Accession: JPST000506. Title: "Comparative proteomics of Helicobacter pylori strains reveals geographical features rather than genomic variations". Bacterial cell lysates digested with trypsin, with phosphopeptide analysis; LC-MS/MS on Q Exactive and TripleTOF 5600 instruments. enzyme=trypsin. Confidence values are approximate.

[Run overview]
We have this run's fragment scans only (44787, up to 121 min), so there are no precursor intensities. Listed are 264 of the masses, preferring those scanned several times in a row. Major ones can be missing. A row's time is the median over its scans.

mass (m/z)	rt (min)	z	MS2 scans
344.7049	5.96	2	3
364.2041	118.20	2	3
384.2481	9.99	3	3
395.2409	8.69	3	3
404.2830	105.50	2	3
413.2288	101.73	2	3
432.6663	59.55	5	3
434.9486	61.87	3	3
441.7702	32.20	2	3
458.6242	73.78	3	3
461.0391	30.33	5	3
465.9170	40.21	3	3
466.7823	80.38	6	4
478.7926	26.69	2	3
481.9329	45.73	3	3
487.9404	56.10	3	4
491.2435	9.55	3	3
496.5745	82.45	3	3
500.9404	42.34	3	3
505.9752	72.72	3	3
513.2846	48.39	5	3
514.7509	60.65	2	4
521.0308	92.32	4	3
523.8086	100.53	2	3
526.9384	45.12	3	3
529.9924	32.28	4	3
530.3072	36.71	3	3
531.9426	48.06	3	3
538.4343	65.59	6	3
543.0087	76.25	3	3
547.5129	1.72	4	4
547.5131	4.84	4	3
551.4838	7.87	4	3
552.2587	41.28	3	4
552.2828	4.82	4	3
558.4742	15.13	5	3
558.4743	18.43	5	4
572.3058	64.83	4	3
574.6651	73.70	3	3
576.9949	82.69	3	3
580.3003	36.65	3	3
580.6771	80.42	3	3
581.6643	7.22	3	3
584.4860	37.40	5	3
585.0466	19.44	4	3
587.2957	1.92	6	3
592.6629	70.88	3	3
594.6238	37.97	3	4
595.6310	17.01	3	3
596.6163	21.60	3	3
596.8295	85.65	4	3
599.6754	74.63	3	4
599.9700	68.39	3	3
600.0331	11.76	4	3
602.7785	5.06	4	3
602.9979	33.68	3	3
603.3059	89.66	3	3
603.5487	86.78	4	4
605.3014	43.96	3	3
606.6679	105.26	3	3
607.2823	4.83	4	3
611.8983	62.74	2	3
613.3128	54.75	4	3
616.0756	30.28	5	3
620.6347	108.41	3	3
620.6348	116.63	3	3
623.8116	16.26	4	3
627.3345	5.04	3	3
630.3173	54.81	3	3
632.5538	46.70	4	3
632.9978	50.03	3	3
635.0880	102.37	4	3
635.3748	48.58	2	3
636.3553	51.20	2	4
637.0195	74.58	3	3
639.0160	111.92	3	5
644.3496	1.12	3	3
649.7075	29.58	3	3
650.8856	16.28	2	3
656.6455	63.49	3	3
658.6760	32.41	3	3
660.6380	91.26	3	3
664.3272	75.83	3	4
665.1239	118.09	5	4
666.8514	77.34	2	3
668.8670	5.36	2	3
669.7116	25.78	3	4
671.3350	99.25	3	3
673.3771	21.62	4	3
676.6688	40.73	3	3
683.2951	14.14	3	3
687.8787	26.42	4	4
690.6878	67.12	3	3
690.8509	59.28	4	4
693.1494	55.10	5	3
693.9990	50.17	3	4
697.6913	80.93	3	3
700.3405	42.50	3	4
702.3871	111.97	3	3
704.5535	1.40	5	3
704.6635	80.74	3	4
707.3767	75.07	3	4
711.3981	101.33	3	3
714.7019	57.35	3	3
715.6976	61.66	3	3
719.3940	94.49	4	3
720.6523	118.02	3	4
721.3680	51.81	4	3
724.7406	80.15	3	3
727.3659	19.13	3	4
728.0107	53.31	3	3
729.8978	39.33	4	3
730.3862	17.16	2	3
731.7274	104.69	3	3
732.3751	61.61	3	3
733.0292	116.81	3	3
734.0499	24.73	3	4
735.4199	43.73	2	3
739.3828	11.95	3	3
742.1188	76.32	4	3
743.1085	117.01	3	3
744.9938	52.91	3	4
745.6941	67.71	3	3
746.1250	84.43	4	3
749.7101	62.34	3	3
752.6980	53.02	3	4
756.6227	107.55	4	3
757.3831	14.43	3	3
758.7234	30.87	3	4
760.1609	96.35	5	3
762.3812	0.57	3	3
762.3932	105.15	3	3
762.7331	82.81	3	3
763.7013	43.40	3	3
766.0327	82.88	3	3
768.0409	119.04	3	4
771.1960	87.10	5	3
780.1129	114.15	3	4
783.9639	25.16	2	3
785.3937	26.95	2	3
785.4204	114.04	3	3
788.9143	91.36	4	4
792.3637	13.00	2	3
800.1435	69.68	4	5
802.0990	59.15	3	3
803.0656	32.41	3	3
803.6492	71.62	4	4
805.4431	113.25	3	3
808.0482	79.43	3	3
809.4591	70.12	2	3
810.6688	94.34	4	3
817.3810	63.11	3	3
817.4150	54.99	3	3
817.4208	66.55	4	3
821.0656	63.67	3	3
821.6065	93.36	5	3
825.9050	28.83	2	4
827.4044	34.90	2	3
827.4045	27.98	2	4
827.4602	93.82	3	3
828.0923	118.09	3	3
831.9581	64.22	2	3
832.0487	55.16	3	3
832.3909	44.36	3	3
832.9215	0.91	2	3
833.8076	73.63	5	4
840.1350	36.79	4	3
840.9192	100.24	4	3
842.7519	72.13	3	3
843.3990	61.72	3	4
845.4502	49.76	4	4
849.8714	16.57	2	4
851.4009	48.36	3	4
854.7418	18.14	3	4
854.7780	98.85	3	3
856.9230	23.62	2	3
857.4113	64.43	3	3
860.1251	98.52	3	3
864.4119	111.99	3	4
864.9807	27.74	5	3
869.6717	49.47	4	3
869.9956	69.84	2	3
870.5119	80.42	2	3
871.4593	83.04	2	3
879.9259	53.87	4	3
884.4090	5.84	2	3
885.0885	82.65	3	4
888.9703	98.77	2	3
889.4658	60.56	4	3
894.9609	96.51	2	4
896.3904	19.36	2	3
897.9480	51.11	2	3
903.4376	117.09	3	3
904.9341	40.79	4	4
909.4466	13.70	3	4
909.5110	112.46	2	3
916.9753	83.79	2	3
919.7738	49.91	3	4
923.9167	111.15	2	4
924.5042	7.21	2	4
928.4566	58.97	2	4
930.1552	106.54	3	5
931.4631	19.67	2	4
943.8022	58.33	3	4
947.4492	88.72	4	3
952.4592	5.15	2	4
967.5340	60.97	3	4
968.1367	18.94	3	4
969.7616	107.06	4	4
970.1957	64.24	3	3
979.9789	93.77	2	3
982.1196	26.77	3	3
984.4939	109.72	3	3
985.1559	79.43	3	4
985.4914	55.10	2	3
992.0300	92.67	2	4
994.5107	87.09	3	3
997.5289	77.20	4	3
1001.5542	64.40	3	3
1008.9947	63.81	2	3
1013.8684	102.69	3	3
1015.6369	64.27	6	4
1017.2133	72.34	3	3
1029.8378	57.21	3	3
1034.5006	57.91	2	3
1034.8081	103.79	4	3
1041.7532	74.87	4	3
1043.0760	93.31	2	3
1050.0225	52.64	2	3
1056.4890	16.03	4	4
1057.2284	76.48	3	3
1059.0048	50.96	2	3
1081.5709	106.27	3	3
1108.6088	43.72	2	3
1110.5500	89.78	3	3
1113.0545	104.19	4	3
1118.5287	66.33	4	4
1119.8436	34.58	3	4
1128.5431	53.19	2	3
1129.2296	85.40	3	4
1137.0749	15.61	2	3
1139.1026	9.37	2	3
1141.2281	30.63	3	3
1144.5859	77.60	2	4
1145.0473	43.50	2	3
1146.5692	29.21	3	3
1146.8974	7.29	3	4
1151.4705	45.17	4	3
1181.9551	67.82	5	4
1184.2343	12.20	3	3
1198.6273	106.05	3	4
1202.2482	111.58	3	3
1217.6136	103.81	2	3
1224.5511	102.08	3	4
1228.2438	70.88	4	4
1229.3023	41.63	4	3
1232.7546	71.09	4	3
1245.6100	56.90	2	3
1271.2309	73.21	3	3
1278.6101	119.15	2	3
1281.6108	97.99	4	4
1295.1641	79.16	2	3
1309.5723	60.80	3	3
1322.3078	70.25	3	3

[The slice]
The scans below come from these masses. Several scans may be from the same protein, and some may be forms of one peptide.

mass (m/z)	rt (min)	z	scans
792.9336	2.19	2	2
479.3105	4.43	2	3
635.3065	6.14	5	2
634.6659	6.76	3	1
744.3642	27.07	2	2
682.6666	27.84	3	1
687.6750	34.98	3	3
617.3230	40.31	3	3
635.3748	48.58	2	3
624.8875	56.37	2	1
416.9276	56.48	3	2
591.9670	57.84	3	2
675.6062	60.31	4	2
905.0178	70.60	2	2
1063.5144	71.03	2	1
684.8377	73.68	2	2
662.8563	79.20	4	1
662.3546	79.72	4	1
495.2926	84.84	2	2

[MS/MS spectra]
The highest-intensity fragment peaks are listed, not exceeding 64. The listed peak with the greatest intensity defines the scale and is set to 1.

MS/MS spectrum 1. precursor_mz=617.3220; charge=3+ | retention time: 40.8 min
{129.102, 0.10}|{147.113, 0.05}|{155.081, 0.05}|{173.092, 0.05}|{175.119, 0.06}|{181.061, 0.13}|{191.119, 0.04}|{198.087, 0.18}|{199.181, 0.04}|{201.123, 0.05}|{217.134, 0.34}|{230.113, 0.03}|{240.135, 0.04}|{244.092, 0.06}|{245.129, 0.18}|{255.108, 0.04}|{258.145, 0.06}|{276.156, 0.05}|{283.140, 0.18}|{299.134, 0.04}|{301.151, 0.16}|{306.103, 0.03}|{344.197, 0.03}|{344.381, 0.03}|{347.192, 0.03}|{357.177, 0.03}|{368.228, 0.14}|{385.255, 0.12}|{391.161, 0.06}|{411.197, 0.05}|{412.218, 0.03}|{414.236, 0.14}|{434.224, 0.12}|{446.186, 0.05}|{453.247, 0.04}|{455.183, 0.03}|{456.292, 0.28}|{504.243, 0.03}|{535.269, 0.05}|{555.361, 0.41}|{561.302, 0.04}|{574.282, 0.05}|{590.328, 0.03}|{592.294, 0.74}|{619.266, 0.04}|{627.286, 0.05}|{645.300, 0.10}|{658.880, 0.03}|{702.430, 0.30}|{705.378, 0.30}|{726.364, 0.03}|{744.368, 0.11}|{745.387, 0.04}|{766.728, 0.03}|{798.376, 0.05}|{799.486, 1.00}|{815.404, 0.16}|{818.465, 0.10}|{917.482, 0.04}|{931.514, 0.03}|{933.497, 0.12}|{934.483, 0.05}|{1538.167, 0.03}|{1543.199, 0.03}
Marked peaks: 129.102 (y1-H2O) | 147.113 (y1) | 155.081 (b2-H2O) | 173.092 (b2) | 258.145 (y2-H2O) | 276.156 (y2) | 283.140 (b3-H2O) | 301.151 (b3) | 347.192 (y3) | 357.177 (int(DQL)) | 391.161 (int(FDQ)) | 414.236 (b4) | 434.224 (y4) | 504.243 (int(QIFD)) | 535.269 (y5) | 561.302 (b5) | 574.282 (y6-H2O) | 592.294 (y6) | 705.378 (y7) | 818.465 (y8) | 917.482 (b8) | 933.497 (y9)
Ranking:
1) ATQIFDQLDLIGTSAEK, probability 0.99

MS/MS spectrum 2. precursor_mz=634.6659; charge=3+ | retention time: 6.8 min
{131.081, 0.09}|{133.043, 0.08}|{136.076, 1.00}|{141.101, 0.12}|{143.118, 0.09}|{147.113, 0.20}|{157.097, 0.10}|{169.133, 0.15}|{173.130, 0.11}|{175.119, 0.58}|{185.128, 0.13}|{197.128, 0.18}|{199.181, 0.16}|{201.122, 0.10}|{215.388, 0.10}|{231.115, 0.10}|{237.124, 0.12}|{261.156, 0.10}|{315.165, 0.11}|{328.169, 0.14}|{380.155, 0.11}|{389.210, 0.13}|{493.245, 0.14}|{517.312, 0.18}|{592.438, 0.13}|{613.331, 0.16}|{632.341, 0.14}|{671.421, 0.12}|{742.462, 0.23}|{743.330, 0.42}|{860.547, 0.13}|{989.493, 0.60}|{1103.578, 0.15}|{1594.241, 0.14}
Marked peaks: 175.119 (y1) | 328.169 (int(PVM)) | 389.210 (y3) | 517.312 (y4) | 632.341 (y5) | 989.493 (y8)
Ranking:
1) KMNPVMVLDEIDKVDR, probability 0.90

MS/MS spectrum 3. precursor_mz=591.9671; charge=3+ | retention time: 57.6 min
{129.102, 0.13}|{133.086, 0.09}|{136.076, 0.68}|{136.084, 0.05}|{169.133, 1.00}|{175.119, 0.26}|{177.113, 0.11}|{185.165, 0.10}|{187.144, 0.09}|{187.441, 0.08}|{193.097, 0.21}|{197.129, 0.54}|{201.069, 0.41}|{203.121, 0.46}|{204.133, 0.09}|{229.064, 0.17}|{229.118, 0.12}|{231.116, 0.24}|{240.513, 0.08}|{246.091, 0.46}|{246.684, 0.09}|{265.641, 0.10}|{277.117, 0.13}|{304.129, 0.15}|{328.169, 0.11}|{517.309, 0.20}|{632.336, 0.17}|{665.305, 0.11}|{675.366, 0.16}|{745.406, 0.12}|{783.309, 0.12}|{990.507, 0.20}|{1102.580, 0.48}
Compared with scan 2, the neutral mass is about 128.10 Da lighter. The peaks in common include scan 2's y1, y4 and y5.
Marked peaks: 175.119 (y1) | 229.064 (b2-NH3) | 246.091 (b2) | 328.169 (int(PVM)) | 517.309 (y4) | 632.336 (y5) | 1102.580 (y9)
Ranking:
1) MNPVMVLDEIDKVDR, probability 0.90

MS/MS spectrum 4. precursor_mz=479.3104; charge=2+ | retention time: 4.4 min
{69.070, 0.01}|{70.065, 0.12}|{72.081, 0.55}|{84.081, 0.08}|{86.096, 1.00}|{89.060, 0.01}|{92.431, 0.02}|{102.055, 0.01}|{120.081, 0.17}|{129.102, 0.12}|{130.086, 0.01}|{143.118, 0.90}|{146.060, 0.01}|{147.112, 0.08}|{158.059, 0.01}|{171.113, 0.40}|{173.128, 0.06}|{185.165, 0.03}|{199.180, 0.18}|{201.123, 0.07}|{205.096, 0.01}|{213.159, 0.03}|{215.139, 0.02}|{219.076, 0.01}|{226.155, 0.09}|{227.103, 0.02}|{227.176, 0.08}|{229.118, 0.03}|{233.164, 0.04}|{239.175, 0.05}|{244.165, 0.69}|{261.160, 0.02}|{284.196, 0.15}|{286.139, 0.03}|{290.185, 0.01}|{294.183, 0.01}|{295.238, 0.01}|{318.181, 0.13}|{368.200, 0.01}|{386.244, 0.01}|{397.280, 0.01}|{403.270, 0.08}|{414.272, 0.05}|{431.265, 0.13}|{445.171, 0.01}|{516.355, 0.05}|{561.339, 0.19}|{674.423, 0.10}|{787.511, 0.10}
Marked peaks: 70.065 (immonium P) | 72.081 (immonium V) | 84.081 (immonium K-NH3) | 86.096 (immonium L/I) | 120.081 (immonium F) | 129.102 (y1-H2O) | 130.086 (y1-NH3) | 143.118 (a2) | 147.112 (y1) | 171.113 (b2) | 185.165 (int(VL-CO)) | 199.180 (int(LL-CO)) | 205.096 (int(FG)) | 213.159 (int(VL)) | 226.155 (y2-H2O) | 227.176 (int(LL)) | 233.164 (int(LF-CO)) | 244.165 (y2) | 261.160 (int(LF)) | 284.196 (b3) | 318.181 (int(LFG)) | 397.280 (b4) | 414.272 (y4) | 431.265 (int(LLFG)) | 561.339 (y5) | 674.423 (y6) | 787.511 (y7)
Ranking:
1) AVLLFGIPK, probability 0.99

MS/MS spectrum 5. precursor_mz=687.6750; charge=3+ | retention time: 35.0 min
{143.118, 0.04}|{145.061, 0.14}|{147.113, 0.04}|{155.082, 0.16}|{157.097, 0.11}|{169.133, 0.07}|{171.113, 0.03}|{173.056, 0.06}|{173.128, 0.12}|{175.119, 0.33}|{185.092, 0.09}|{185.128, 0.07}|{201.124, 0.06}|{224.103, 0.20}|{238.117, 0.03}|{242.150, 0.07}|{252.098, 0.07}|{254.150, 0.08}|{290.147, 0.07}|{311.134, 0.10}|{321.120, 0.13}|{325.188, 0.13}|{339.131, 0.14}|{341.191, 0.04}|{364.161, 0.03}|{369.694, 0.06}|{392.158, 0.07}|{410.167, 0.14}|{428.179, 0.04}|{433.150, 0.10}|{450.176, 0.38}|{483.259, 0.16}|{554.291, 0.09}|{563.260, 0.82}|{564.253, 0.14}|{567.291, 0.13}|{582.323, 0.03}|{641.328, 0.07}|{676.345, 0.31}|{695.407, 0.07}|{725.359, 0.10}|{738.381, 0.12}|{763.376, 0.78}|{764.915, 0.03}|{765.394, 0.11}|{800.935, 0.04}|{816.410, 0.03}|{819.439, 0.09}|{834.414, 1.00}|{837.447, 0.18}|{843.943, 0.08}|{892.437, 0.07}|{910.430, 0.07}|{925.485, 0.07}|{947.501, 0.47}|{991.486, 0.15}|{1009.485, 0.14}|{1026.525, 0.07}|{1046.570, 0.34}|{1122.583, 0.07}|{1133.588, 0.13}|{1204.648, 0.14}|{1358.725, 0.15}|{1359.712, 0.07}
Marked peaks: 143.118 (int(GI-CO)) | 145.061 (a2) | 155.082 (int(GP)) | 157.097 (int(PS-CO)) | 171.113 (int(GI)) | 173.056 (b2) | 173.128 (int(SI-CO)) | 175.119 (y1) | 185.092 (int(PS)) | 185.128 (int(IA)) | 201.124 (int(SI)) | 242.150 (int(AGI)) | 252.098 (b3-H2O) | 290.147 (y2) | 339.131 (b4-H2O) | 410.167 (b5-H2O) | 428.179 (b5) | 433.150 (y3-NH3) | 450.176 (y3) | 563.260 (y4) | 676.345 (y5) | 763.376 (y6) | 816.410 (y7-H2O) | 834.414 (y7) | 843.943 (y16-H2O++) | 947.501 (y8) | 1046.570 (y9) | 1133.588 (y10) | 1204.648 (y11)
Ranking:
1) DGPSAGIAM[Carbamidomethyl]ASVIASILC[Carbamidomethyl]DR, probability 0.30
2) none of these, probability 0.70

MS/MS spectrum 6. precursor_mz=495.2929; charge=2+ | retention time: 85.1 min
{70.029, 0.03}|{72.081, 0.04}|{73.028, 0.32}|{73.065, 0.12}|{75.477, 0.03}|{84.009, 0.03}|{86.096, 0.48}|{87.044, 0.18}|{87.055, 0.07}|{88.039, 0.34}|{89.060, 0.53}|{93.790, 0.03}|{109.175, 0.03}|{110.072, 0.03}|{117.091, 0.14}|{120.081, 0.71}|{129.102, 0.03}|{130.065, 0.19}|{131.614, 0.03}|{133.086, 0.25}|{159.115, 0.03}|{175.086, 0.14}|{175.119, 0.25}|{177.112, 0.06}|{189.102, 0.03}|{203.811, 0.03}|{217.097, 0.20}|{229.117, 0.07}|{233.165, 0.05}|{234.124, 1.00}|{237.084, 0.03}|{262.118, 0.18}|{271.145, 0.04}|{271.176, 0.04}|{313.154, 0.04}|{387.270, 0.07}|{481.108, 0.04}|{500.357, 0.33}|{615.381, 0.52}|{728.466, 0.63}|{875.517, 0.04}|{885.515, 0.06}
Marked peaks: 72.081 (immonium V) | 86.096 (immonium L/I) | 87.055 (a1) | 88.039 (immonium D) | 120.081 (immonium F) | 175.119 (y1) | 229.117 (int(LD)) | 234.124 (a2) | 262.118 (b2) | 271.176 (y2-NH3) | 387.270 (y3) | 500.357 (y4) | 615.381 (y5) | 728.466 (y6)
Ranking:
1) NFLDLVLR, probability 0.99

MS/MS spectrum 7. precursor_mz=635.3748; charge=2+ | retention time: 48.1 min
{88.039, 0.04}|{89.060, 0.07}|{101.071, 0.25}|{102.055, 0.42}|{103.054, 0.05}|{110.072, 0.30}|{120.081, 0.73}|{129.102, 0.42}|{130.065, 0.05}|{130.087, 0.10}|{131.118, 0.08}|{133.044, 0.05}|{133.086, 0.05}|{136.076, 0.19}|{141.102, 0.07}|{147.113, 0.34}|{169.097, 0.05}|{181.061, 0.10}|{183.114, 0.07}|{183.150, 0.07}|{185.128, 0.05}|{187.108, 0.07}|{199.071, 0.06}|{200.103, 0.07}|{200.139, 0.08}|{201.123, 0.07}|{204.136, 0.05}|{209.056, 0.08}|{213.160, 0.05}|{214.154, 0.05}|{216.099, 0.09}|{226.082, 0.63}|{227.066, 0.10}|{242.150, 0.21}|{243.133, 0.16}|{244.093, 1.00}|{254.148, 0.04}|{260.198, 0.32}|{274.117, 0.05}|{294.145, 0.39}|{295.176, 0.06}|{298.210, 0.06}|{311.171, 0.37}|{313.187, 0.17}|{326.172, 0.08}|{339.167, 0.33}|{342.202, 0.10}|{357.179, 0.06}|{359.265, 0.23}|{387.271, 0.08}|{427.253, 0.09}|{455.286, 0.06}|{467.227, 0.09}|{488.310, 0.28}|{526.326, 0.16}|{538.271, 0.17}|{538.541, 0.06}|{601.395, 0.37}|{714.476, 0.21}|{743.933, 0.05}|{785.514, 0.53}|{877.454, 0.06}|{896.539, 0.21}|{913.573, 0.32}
Marked peaks: 101.071 (immonium Q) | 102.055 (a1) | 129.102 (y1-H2O) | 130.087 (y1-NH3) | 147.113 (y1) | 185.128 (int(AI)) | 200.103 (int(QA)) | 213.160 (int(VL)) | 214.154 (int(IQ-CO)) | 216.099 (a2) | 226.082 (b2-H2O) | 227.066 (b2-NH3) | 242.150 (int(IQ)) | 243.133 (int(IE)) | 244.093 (b2) | 260.198 (y2) | 313.187 (int(IQA)) | 339.167 (b3-H2O) | 342.202 (int(IEV)) | 357.179 (b3) | 359.265 (y3) | 427.253 (int(AIIE)) | 455.286 (int(IIEV)) | 467.227 (b4-H2O) | 488.310 (y4) | 601.395 (y5) | 714.476 (y6) | 785.514 (y7) | 896.539 (y8-NH3) | 913.573 (y8)
Ranking:
1) ENIQAIIEVLK, probability 0.99

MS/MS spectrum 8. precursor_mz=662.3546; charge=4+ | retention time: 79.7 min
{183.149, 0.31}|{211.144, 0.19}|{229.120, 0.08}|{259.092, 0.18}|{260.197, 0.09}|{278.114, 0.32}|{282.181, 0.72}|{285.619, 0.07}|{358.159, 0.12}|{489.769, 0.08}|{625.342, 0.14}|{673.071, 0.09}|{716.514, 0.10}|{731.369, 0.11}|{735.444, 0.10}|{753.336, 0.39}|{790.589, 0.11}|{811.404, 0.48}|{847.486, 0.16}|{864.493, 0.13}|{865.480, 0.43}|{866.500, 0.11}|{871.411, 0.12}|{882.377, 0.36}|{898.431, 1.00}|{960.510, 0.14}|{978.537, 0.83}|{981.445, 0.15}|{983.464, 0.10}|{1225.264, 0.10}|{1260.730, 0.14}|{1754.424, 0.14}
Marked peaks: 260.197 (y2) | 282.181 (int(PLA)) | 489.769 (b8++) | 625.342 (y5) | 811.404 (y7) | 898.431 (y8) | 978.537 (b8)
Ranking:
1) EIRDHTLLPLALYNVSGEYAMLK, probability 0.60
2) none of these, probability 0.40

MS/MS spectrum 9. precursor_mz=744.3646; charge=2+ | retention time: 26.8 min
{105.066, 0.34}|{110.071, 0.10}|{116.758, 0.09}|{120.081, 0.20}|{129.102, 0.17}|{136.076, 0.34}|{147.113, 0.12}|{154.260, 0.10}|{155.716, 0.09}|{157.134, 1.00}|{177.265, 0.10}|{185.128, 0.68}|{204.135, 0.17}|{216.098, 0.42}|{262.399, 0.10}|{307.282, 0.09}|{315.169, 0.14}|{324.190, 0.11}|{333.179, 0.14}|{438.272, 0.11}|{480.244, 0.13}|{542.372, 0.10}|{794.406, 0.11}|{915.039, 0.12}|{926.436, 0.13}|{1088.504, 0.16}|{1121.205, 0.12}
Marked peaks: 120.081 (immonium F) | 129.102 (y1-H2O) | 136.076 (immonium Y) | 147.113 (y1) | 157.134 (a2) | 185.128 (b2) | 204.135 (y2) | 216.098 (int(SQ)) | 315.169 (y3-H2O) | 333.179 (y3) | 480.244 (y4) | 794.406 (y7) | 1088.504 (y9)
Ranking:
1) ALSQYMNSLFEGK, probability 0.99

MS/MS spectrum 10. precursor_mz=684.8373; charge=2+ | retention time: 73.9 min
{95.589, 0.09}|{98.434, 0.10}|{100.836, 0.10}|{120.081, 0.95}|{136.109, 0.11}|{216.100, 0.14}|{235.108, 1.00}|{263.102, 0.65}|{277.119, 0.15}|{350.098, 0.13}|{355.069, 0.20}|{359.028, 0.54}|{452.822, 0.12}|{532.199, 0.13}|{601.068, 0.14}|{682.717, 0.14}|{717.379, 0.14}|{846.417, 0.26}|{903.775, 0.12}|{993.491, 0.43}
Marked peaks: 120.081 (immonium F) | 235.108 (a2) | 263.102 (b2) | 277.119 (int(FE)) | 717.379 (y6) | 846.417 (y7) | 993.491 (y8)
Ranking:
1) DFIFEIDNDLK, probability 0.90

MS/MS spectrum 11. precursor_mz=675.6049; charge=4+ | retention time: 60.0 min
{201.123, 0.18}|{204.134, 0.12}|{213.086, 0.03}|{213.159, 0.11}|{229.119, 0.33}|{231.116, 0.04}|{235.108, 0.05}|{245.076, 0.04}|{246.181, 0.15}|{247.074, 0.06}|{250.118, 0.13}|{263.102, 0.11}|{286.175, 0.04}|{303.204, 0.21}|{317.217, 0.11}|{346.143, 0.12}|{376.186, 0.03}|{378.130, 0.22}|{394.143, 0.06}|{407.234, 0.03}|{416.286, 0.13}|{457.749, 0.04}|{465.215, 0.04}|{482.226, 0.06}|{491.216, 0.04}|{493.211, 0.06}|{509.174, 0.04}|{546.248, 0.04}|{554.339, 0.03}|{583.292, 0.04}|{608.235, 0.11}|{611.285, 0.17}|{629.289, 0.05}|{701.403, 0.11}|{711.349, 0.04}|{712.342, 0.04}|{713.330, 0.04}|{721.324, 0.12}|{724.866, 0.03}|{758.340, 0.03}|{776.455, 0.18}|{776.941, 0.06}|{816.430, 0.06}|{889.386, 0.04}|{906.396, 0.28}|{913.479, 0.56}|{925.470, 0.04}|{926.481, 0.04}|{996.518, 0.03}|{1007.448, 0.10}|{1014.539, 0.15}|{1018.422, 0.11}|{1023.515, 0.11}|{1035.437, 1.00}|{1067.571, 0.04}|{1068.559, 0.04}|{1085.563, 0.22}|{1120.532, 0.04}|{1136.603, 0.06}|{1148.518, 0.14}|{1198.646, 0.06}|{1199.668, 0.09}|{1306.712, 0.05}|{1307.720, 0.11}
Marked peaks: 246.181 (y2) | 250.118 (a2) | 317.217 (y3) | 416.286 (y4) | 776.455 (y14++) | 906.396 (b7) | 1007.448 (a8) | 1018.422 (b8-NH3) | 1035.437 (b8) | 1120.532 (a9) | 1148.518 (b9)
Ranking:
1) NYERDLDEIPAEVRENLNIVAVK, probability 0.90

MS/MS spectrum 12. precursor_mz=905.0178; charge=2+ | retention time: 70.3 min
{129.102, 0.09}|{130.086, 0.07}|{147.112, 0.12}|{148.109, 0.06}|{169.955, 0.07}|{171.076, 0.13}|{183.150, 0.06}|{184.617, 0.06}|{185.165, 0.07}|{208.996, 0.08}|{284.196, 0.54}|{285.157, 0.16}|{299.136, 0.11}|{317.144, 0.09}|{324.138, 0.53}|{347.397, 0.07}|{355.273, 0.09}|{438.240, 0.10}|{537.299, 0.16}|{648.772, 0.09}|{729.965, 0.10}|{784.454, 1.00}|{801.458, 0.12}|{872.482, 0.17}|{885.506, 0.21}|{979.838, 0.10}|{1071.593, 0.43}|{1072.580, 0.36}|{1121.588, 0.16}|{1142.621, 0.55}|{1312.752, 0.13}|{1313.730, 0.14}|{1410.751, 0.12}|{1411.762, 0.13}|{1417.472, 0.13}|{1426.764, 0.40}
Marked peaks: 129.102 (y1-H2O) | 130.086 (y1-NH3) | 147.112 (y1) | 284.196 (b3) | 285.157 (int(NGL)) | 537.299 (b6-NH3) | 784.454 (y8) | 885.506 (y9) | 1071.593 (y10) | 1142.621 (y11) | 1426.764 (y14)
Ranking:
1) IGIVNGLAWTPVGGDVLK, probability 0.90

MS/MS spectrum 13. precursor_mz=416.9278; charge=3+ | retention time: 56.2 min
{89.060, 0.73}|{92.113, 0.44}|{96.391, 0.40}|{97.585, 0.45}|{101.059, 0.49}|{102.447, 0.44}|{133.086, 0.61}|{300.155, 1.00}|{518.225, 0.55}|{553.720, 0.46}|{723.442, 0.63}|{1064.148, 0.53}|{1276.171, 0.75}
Marked peaks: 300.155 (b3) | 723.442 (y7)
Ranking:
1) IADLIAAALHLK, probability 0.60
2) none of these, probability 0.40

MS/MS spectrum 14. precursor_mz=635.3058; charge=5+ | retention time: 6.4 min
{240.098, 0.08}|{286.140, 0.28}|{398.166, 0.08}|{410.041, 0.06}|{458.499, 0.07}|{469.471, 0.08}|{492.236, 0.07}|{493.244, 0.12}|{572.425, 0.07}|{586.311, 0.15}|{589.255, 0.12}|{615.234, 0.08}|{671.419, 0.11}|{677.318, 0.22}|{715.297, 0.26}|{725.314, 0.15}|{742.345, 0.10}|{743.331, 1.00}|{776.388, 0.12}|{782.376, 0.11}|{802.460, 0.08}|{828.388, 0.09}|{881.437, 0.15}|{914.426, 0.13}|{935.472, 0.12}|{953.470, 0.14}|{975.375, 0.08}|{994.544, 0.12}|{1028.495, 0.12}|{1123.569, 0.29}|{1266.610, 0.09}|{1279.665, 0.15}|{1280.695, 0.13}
Marked peaks: none made
Ranking: no reliable match

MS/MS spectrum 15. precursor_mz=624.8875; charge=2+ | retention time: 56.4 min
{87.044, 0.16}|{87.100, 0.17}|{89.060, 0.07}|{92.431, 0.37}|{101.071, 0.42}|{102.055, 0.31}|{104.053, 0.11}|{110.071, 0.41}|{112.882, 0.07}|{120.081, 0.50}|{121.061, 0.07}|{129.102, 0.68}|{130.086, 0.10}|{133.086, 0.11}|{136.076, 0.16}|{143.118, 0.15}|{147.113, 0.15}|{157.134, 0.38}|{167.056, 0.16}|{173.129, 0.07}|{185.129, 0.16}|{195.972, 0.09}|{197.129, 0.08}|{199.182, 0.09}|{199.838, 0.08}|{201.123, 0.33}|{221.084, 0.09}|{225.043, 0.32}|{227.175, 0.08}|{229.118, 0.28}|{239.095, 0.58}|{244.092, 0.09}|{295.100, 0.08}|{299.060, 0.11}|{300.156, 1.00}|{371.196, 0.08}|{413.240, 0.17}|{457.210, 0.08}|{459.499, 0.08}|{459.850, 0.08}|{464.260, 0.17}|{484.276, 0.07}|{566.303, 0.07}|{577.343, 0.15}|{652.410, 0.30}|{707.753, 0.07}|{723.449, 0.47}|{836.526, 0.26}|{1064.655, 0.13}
Marked peaks: 110.071 (immonium H) | 129.102 (y1-H2O) | 130.086 (y1-NH3) | 147.113 (y1) | 157.134 (a2) | 185.129 (b2) | 300.156 (b3) | 413.240 (b4) | 652.410 (y6) | 723.449 (y7) | 836.526 (y8) | 1064.655 (y10)
Ranking:
1) IADLIAAALHLK, probability 0.99

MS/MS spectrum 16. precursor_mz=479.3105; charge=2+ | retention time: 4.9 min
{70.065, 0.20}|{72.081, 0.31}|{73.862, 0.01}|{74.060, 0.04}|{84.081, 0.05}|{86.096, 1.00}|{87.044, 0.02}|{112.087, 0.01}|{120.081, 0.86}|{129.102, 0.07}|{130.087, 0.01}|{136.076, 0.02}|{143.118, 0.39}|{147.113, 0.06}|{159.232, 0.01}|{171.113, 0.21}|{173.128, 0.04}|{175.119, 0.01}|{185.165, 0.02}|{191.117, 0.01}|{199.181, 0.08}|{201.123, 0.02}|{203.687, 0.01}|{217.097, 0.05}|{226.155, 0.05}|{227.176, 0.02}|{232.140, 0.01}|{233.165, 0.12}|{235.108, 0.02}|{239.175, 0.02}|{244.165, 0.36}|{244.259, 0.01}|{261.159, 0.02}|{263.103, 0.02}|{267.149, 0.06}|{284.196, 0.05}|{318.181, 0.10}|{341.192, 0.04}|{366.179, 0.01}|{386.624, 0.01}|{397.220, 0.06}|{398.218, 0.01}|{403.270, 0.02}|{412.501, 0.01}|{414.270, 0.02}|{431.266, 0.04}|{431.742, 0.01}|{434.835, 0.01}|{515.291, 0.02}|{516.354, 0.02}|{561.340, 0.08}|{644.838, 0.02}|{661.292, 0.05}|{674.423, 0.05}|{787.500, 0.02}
Same precursor as scan 4. Recurring here: scan 4's b2, b3, y1, y2, y4, y5, y6 and y7.
Marked peaks: 70.065 (immonium P) | 72.081 (immonium V) | 84.081 (immonium K-NH3) | 86.096 (immonium L/I) | 120.081 (immonium F) | 129.102 (y1-H2O) | 130.087 (y1-NH3) | 143.118 (a2) | 147.113 (y1) | 171.113 (b2) | 199.181 (int(LL-CO)) | 226.155 (y2-H2O) | 227.176 (int(LL)) | 233.165 (int(LF-CO)) | 244.165 (y2) | 261.159 (int(LF)) | 284.196 (b3) | 318.181 (int(LFG)) | 414.270 (y4) | 431.266 (int(LLFG)) | 561.340 (y5) | 674.423 (y6) | 787.500 (y7)
Ranking:
1) AVLLFGIPK, probability 0.99

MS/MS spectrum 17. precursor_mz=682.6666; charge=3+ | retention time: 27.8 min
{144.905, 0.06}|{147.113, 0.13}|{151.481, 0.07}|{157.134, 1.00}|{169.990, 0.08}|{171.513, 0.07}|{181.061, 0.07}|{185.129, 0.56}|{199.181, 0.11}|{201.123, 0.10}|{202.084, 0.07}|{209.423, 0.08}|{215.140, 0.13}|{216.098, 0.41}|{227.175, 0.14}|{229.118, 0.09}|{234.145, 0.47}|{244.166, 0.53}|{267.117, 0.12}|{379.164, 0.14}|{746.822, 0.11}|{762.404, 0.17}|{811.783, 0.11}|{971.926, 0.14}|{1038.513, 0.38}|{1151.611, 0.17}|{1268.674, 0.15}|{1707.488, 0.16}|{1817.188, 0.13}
Against scan 9, this peptide measures about 558.26 Da heavier. The peaks in common include that scan's b2 and y1. Shifted by that mass: scan 9's y2 to 762.404 (y7 here), y4 to 1038.513 (y9 here).
Marked peaks: 147.113 (y1) | 157.134 (a2) | 185.129 (b2) | 201.123 (int(LS)) | 202.084 (int(NS)) | 216.098 (int(SQ)) | 229.118 (int(ID)) | 234.145 (y2) | 244.166 (a3) | 379.164 (int(SQY)) | 762.404 (y7) | 1038.513 (y9)
Ranking:
1) ALSQYMNSLFEGKIDDSK, probability 0.90

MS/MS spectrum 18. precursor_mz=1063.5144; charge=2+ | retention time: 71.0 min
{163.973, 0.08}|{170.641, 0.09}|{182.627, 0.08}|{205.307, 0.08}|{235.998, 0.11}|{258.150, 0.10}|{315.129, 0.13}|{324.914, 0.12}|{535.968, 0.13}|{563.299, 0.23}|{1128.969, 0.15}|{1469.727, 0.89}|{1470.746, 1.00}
Marked peaks: 315.129 (int(NEA)) | 563.299 (y5) | 1469.727 (y13)
Ranking:
1) LNDNEAPYYDVGVIGSIMR, probability 0.60
2) none of these, probability 0.40

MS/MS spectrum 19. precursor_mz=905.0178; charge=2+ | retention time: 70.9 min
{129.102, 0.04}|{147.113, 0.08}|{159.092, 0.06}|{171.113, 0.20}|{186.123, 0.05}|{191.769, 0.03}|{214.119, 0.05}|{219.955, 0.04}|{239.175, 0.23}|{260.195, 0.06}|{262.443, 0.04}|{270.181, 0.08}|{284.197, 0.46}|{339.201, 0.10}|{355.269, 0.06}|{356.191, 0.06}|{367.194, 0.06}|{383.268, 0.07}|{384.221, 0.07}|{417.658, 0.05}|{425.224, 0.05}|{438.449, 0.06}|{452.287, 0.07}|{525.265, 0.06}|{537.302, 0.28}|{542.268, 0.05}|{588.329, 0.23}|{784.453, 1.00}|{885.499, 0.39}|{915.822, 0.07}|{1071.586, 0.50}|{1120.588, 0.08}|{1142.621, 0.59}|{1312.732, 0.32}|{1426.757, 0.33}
The same precursor as scan 12. The peaks in common include scan 12's b3, y1, y8, y9, y10, y11 and y14.
Marked peaks: 129.102 (y1-H2O) | 147.113 (y1) | 159.092 (immonium W) | 171.113 (b2) | 186.123 (int(VN-CO)) | 214.119 (int(VN)) | 260.195 (y2) | 270.181 (int(GIV)) | 284.197 (b3) | 355.269 (a4) | 356.191 (int(NGLA)) | 383.268 (b4) | 384.221 (int(GIVN)) | 525.265 (int(PVGGDV)) | 537.302 (b6-NH3) | 588.329 (y6) | 784.453 (y8) | 885.499 (y9) | 1071.586 (y10) | 1142.621 (y11) | 1312.732 (y13) | 1426.757 (y14)
Ranking:
1) IGIVNGLAWTPVGGDVLK, probability 0.99

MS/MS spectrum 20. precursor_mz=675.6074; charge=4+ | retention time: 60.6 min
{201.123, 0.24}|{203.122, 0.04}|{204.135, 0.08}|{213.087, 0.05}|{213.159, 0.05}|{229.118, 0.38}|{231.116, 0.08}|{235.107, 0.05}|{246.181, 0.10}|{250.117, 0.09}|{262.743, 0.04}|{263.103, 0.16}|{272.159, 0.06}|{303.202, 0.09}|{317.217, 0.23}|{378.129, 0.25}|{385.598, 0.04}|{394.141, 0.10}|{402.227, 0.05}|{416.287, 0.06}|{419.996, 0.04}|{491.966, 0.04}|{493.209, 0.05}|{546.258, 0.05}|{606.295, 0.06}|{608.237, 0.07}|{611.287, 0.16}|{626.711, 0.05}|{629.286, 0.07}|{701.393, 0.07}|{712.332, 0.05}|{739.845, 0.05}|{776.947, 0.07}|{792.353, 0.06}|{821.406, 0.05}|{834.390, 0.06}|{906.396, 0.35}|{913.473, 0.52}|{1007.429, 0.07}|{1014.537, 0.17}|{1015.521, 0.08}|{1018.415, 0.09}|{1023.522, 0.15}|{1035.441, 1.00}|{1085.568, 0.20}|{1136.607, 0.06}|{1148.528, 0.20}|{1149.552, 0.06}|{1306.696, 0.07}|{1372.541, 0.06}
The same precursor as scan 11. Shared peaks include scan 11's b7, b8, b9, y2, y3 and y4.
Marked peaks: 246.181 (y2) | 250.117 (a2) | 317.217 (y3) | 416.287 (y4) | 906.396 (b7) | 1018.415 (b8-NH3) | 1035.441 (b8) | 1148.528 (b9)
Ranking:
1) NYERDLDEIPAEVRENLNIVAVK, probability 0.90

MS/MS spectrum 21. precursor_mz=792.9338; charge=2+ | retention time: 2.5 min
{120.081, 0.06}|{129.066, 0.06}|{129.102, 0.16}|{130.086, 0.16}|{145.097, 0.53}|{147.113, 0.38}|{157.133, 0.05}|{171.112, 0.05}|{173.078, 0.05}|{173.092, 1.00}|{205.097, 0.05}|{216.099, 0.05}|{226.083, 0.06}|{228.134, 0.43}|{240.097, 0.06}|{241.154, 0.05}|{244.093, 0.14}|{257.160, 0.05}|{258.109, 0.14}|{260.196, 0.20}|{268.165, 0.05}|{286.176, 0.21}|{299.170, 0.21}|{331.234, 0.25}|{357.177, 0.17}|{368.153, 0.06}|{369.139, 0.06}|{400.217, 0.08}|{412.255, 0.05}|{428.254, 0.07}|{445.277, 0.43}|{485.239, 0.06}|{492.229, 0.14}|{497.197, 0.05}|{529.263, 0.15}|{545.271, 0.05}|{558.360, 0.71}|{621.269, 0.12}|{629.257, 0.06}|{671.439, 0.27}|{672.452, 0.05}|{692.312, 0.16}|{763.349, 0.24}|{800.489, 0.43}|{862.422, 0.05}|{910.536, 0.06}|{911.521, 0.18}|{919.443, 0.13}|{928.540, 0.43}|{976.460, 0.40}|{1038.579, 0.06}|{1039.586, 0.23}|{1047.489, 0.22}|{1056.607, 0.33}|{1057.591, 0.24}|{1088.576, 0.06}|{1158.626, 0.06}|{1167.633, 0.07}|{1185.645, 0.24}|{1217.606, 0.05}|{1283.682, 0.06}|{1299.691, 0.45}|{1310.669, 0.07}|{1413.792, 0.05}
Marked peaks: 129.102 (y1-H2O) | 130.086 (y1-NH3) | 145.097 (a2) | 147.113 (y1) | 173.092 (b2) | 216.099 (int(NE-CO)) | 226.083 (int(NE-H2O)) | 228.134 (int(LN)) | 240.097 (int(EQ-H2O)) | 244.093 (int(NE)) | 258.109 (int(EQ)) | 260.196 (y2) | 268.165 (b3-H2O) | 286.176 (b3) | 299.170 (int(ALN)) | 331.234 (y3) | 357.177 (int(LNE)) | 400.217 (b4) | 412.255 (int(ILNA)) | 428.254 (y4-NH3) | 445.277 (y4) | 485.239 (int(LNEQ)) | 529.263 (b5) | 558.360 (y5) | 671.439 (y6) | 800.489 (y7) | 910.536 (y8-H2O) | 911.521 (y8-NH3) | 928.540 (y8) | 1039.586 (y9-NH3) | 1056.607 (y9) | 1167.633 (y10-H2O) | 1185.645 (y10) | 1299.691 (y11)
Ranking:
1) TALNEQQEILNALK, probability 0.99
Probable second peptide in the scan: FGVSATPTVVAGAAVAGGVAAESEEK (3+), giving 205.097 (b2) | 492.229 (y4) | 621.269 (y5) | 692.312 (y6) | 763.349 (y7) | 976.460 (y10) | 1047.489 (y11) | 1217.606 (y13)

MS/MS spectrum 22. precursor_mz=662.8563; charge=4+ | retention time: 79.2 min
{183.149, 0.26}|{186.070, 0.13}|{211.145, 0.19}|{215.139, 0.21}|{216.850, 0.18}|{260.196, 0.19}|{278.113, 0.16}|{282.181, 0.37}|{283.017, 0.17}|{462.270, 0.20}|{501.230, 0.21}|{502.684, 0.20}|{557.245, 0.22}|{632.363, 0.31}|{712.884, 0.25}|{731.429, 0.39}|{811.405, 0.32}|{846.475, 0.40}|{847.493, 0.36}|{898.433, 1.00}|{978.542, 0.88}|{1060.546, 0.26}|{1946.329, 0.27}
Marked peaks: 215.139 (a2) | 260.196 (y2) | 282.181 (int(PLA)) | 462.270 (y4) | 811.405 (y7) | 898.433 (y8) | 978.542 (b8)
Ranking:
1) EIRDHTLLPLALYNVSGEYAMLK isolated at M+2, probability 0.60
2) none of these, probability 0.40

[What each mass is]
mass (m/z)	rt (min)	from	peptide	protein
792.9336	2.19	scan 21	TALNEQQEILNALK	Chemotaxis protein (A0AAE7PHN8)
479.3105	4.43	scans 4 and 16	AVLLFGIPK	Delta-aminolevulinic acid dehydratase (A0A4Y4WTS7)
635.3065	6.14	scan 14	unknown	-
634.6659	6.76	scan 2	KMNPVMVLDEIDKVDR	lon
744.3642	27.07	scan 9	ALSQYMNSLFEGK	Chemotaxis protein (A0AAE7PHN8)
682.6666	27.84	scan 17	ALSQYMNSLFEGKIDDSK	Chemotaxis protein (A0AAE7PHN8)
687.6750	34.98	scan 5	DGPSAGIAM[Carbamidomethyl]ASVIASILC[Carbamidomethyl]DR (only a guess)	a variant or close relative of lon, if the peptide is right
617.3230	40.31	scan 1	ATQIFDQLDLIGTSAEK	a variant or close relative of Chemotaxis protein (A0AAE7PHN8)
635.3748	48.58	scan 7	ENIQAIIEVLK	a variant or close relative of lon
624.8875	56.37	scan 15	IADLIAAALHLK	lon
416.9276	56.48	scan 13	IADLIAAALHLK (uncertain)	lon, if the peptide is right
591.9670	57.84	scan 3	MNPVMVLDEIDKVDR	lon
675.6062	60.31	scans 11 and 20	NYERDLDEIPAEVRENLNIVAVK	lon
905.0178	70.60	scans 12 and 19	IGIVNGLAWTPVGGDVLK	lon
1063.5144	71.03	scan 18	LNDNEAPYYDVGVIGSIMR (uncertain)	a variant or close relative of lon, if the peptide is right
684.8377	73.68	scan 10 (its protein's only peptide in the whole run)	DFIFEIDNDLK	hpyAXIIM/R (rests on one peptide)
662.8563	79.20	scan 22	EIRDHTLLPLALYNVSGEYAMLK isolated at M+2 (uncertain)	Delta-aminolevulinic acid dehydratase (A0A4Y4WTS7), if the peptide is right
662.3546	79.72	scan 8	EIRDHTLLPLALYNVSGEYAMLK (uncertain)	Delta-aminolevulinic acid dehydratase (A0A4Y4WTS7), if the peptide is right
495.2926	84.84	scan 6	NFLDLVLR	Potassium transporter TrkA (A0A7K1NZ18)

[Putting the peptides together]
- Scans 1, 9, 17 and 21: 4 peptides of Chemotaxis protein (HG562_00790, A0AAE7PHN8) or of its close relatives.
- Scans 2, 3, 7, 11, 12, 15, 19 and 20: 6 peptides of Lon protease (lon, P55995) or of its close relatives. Scans 5, 13 and 18 may belong here too.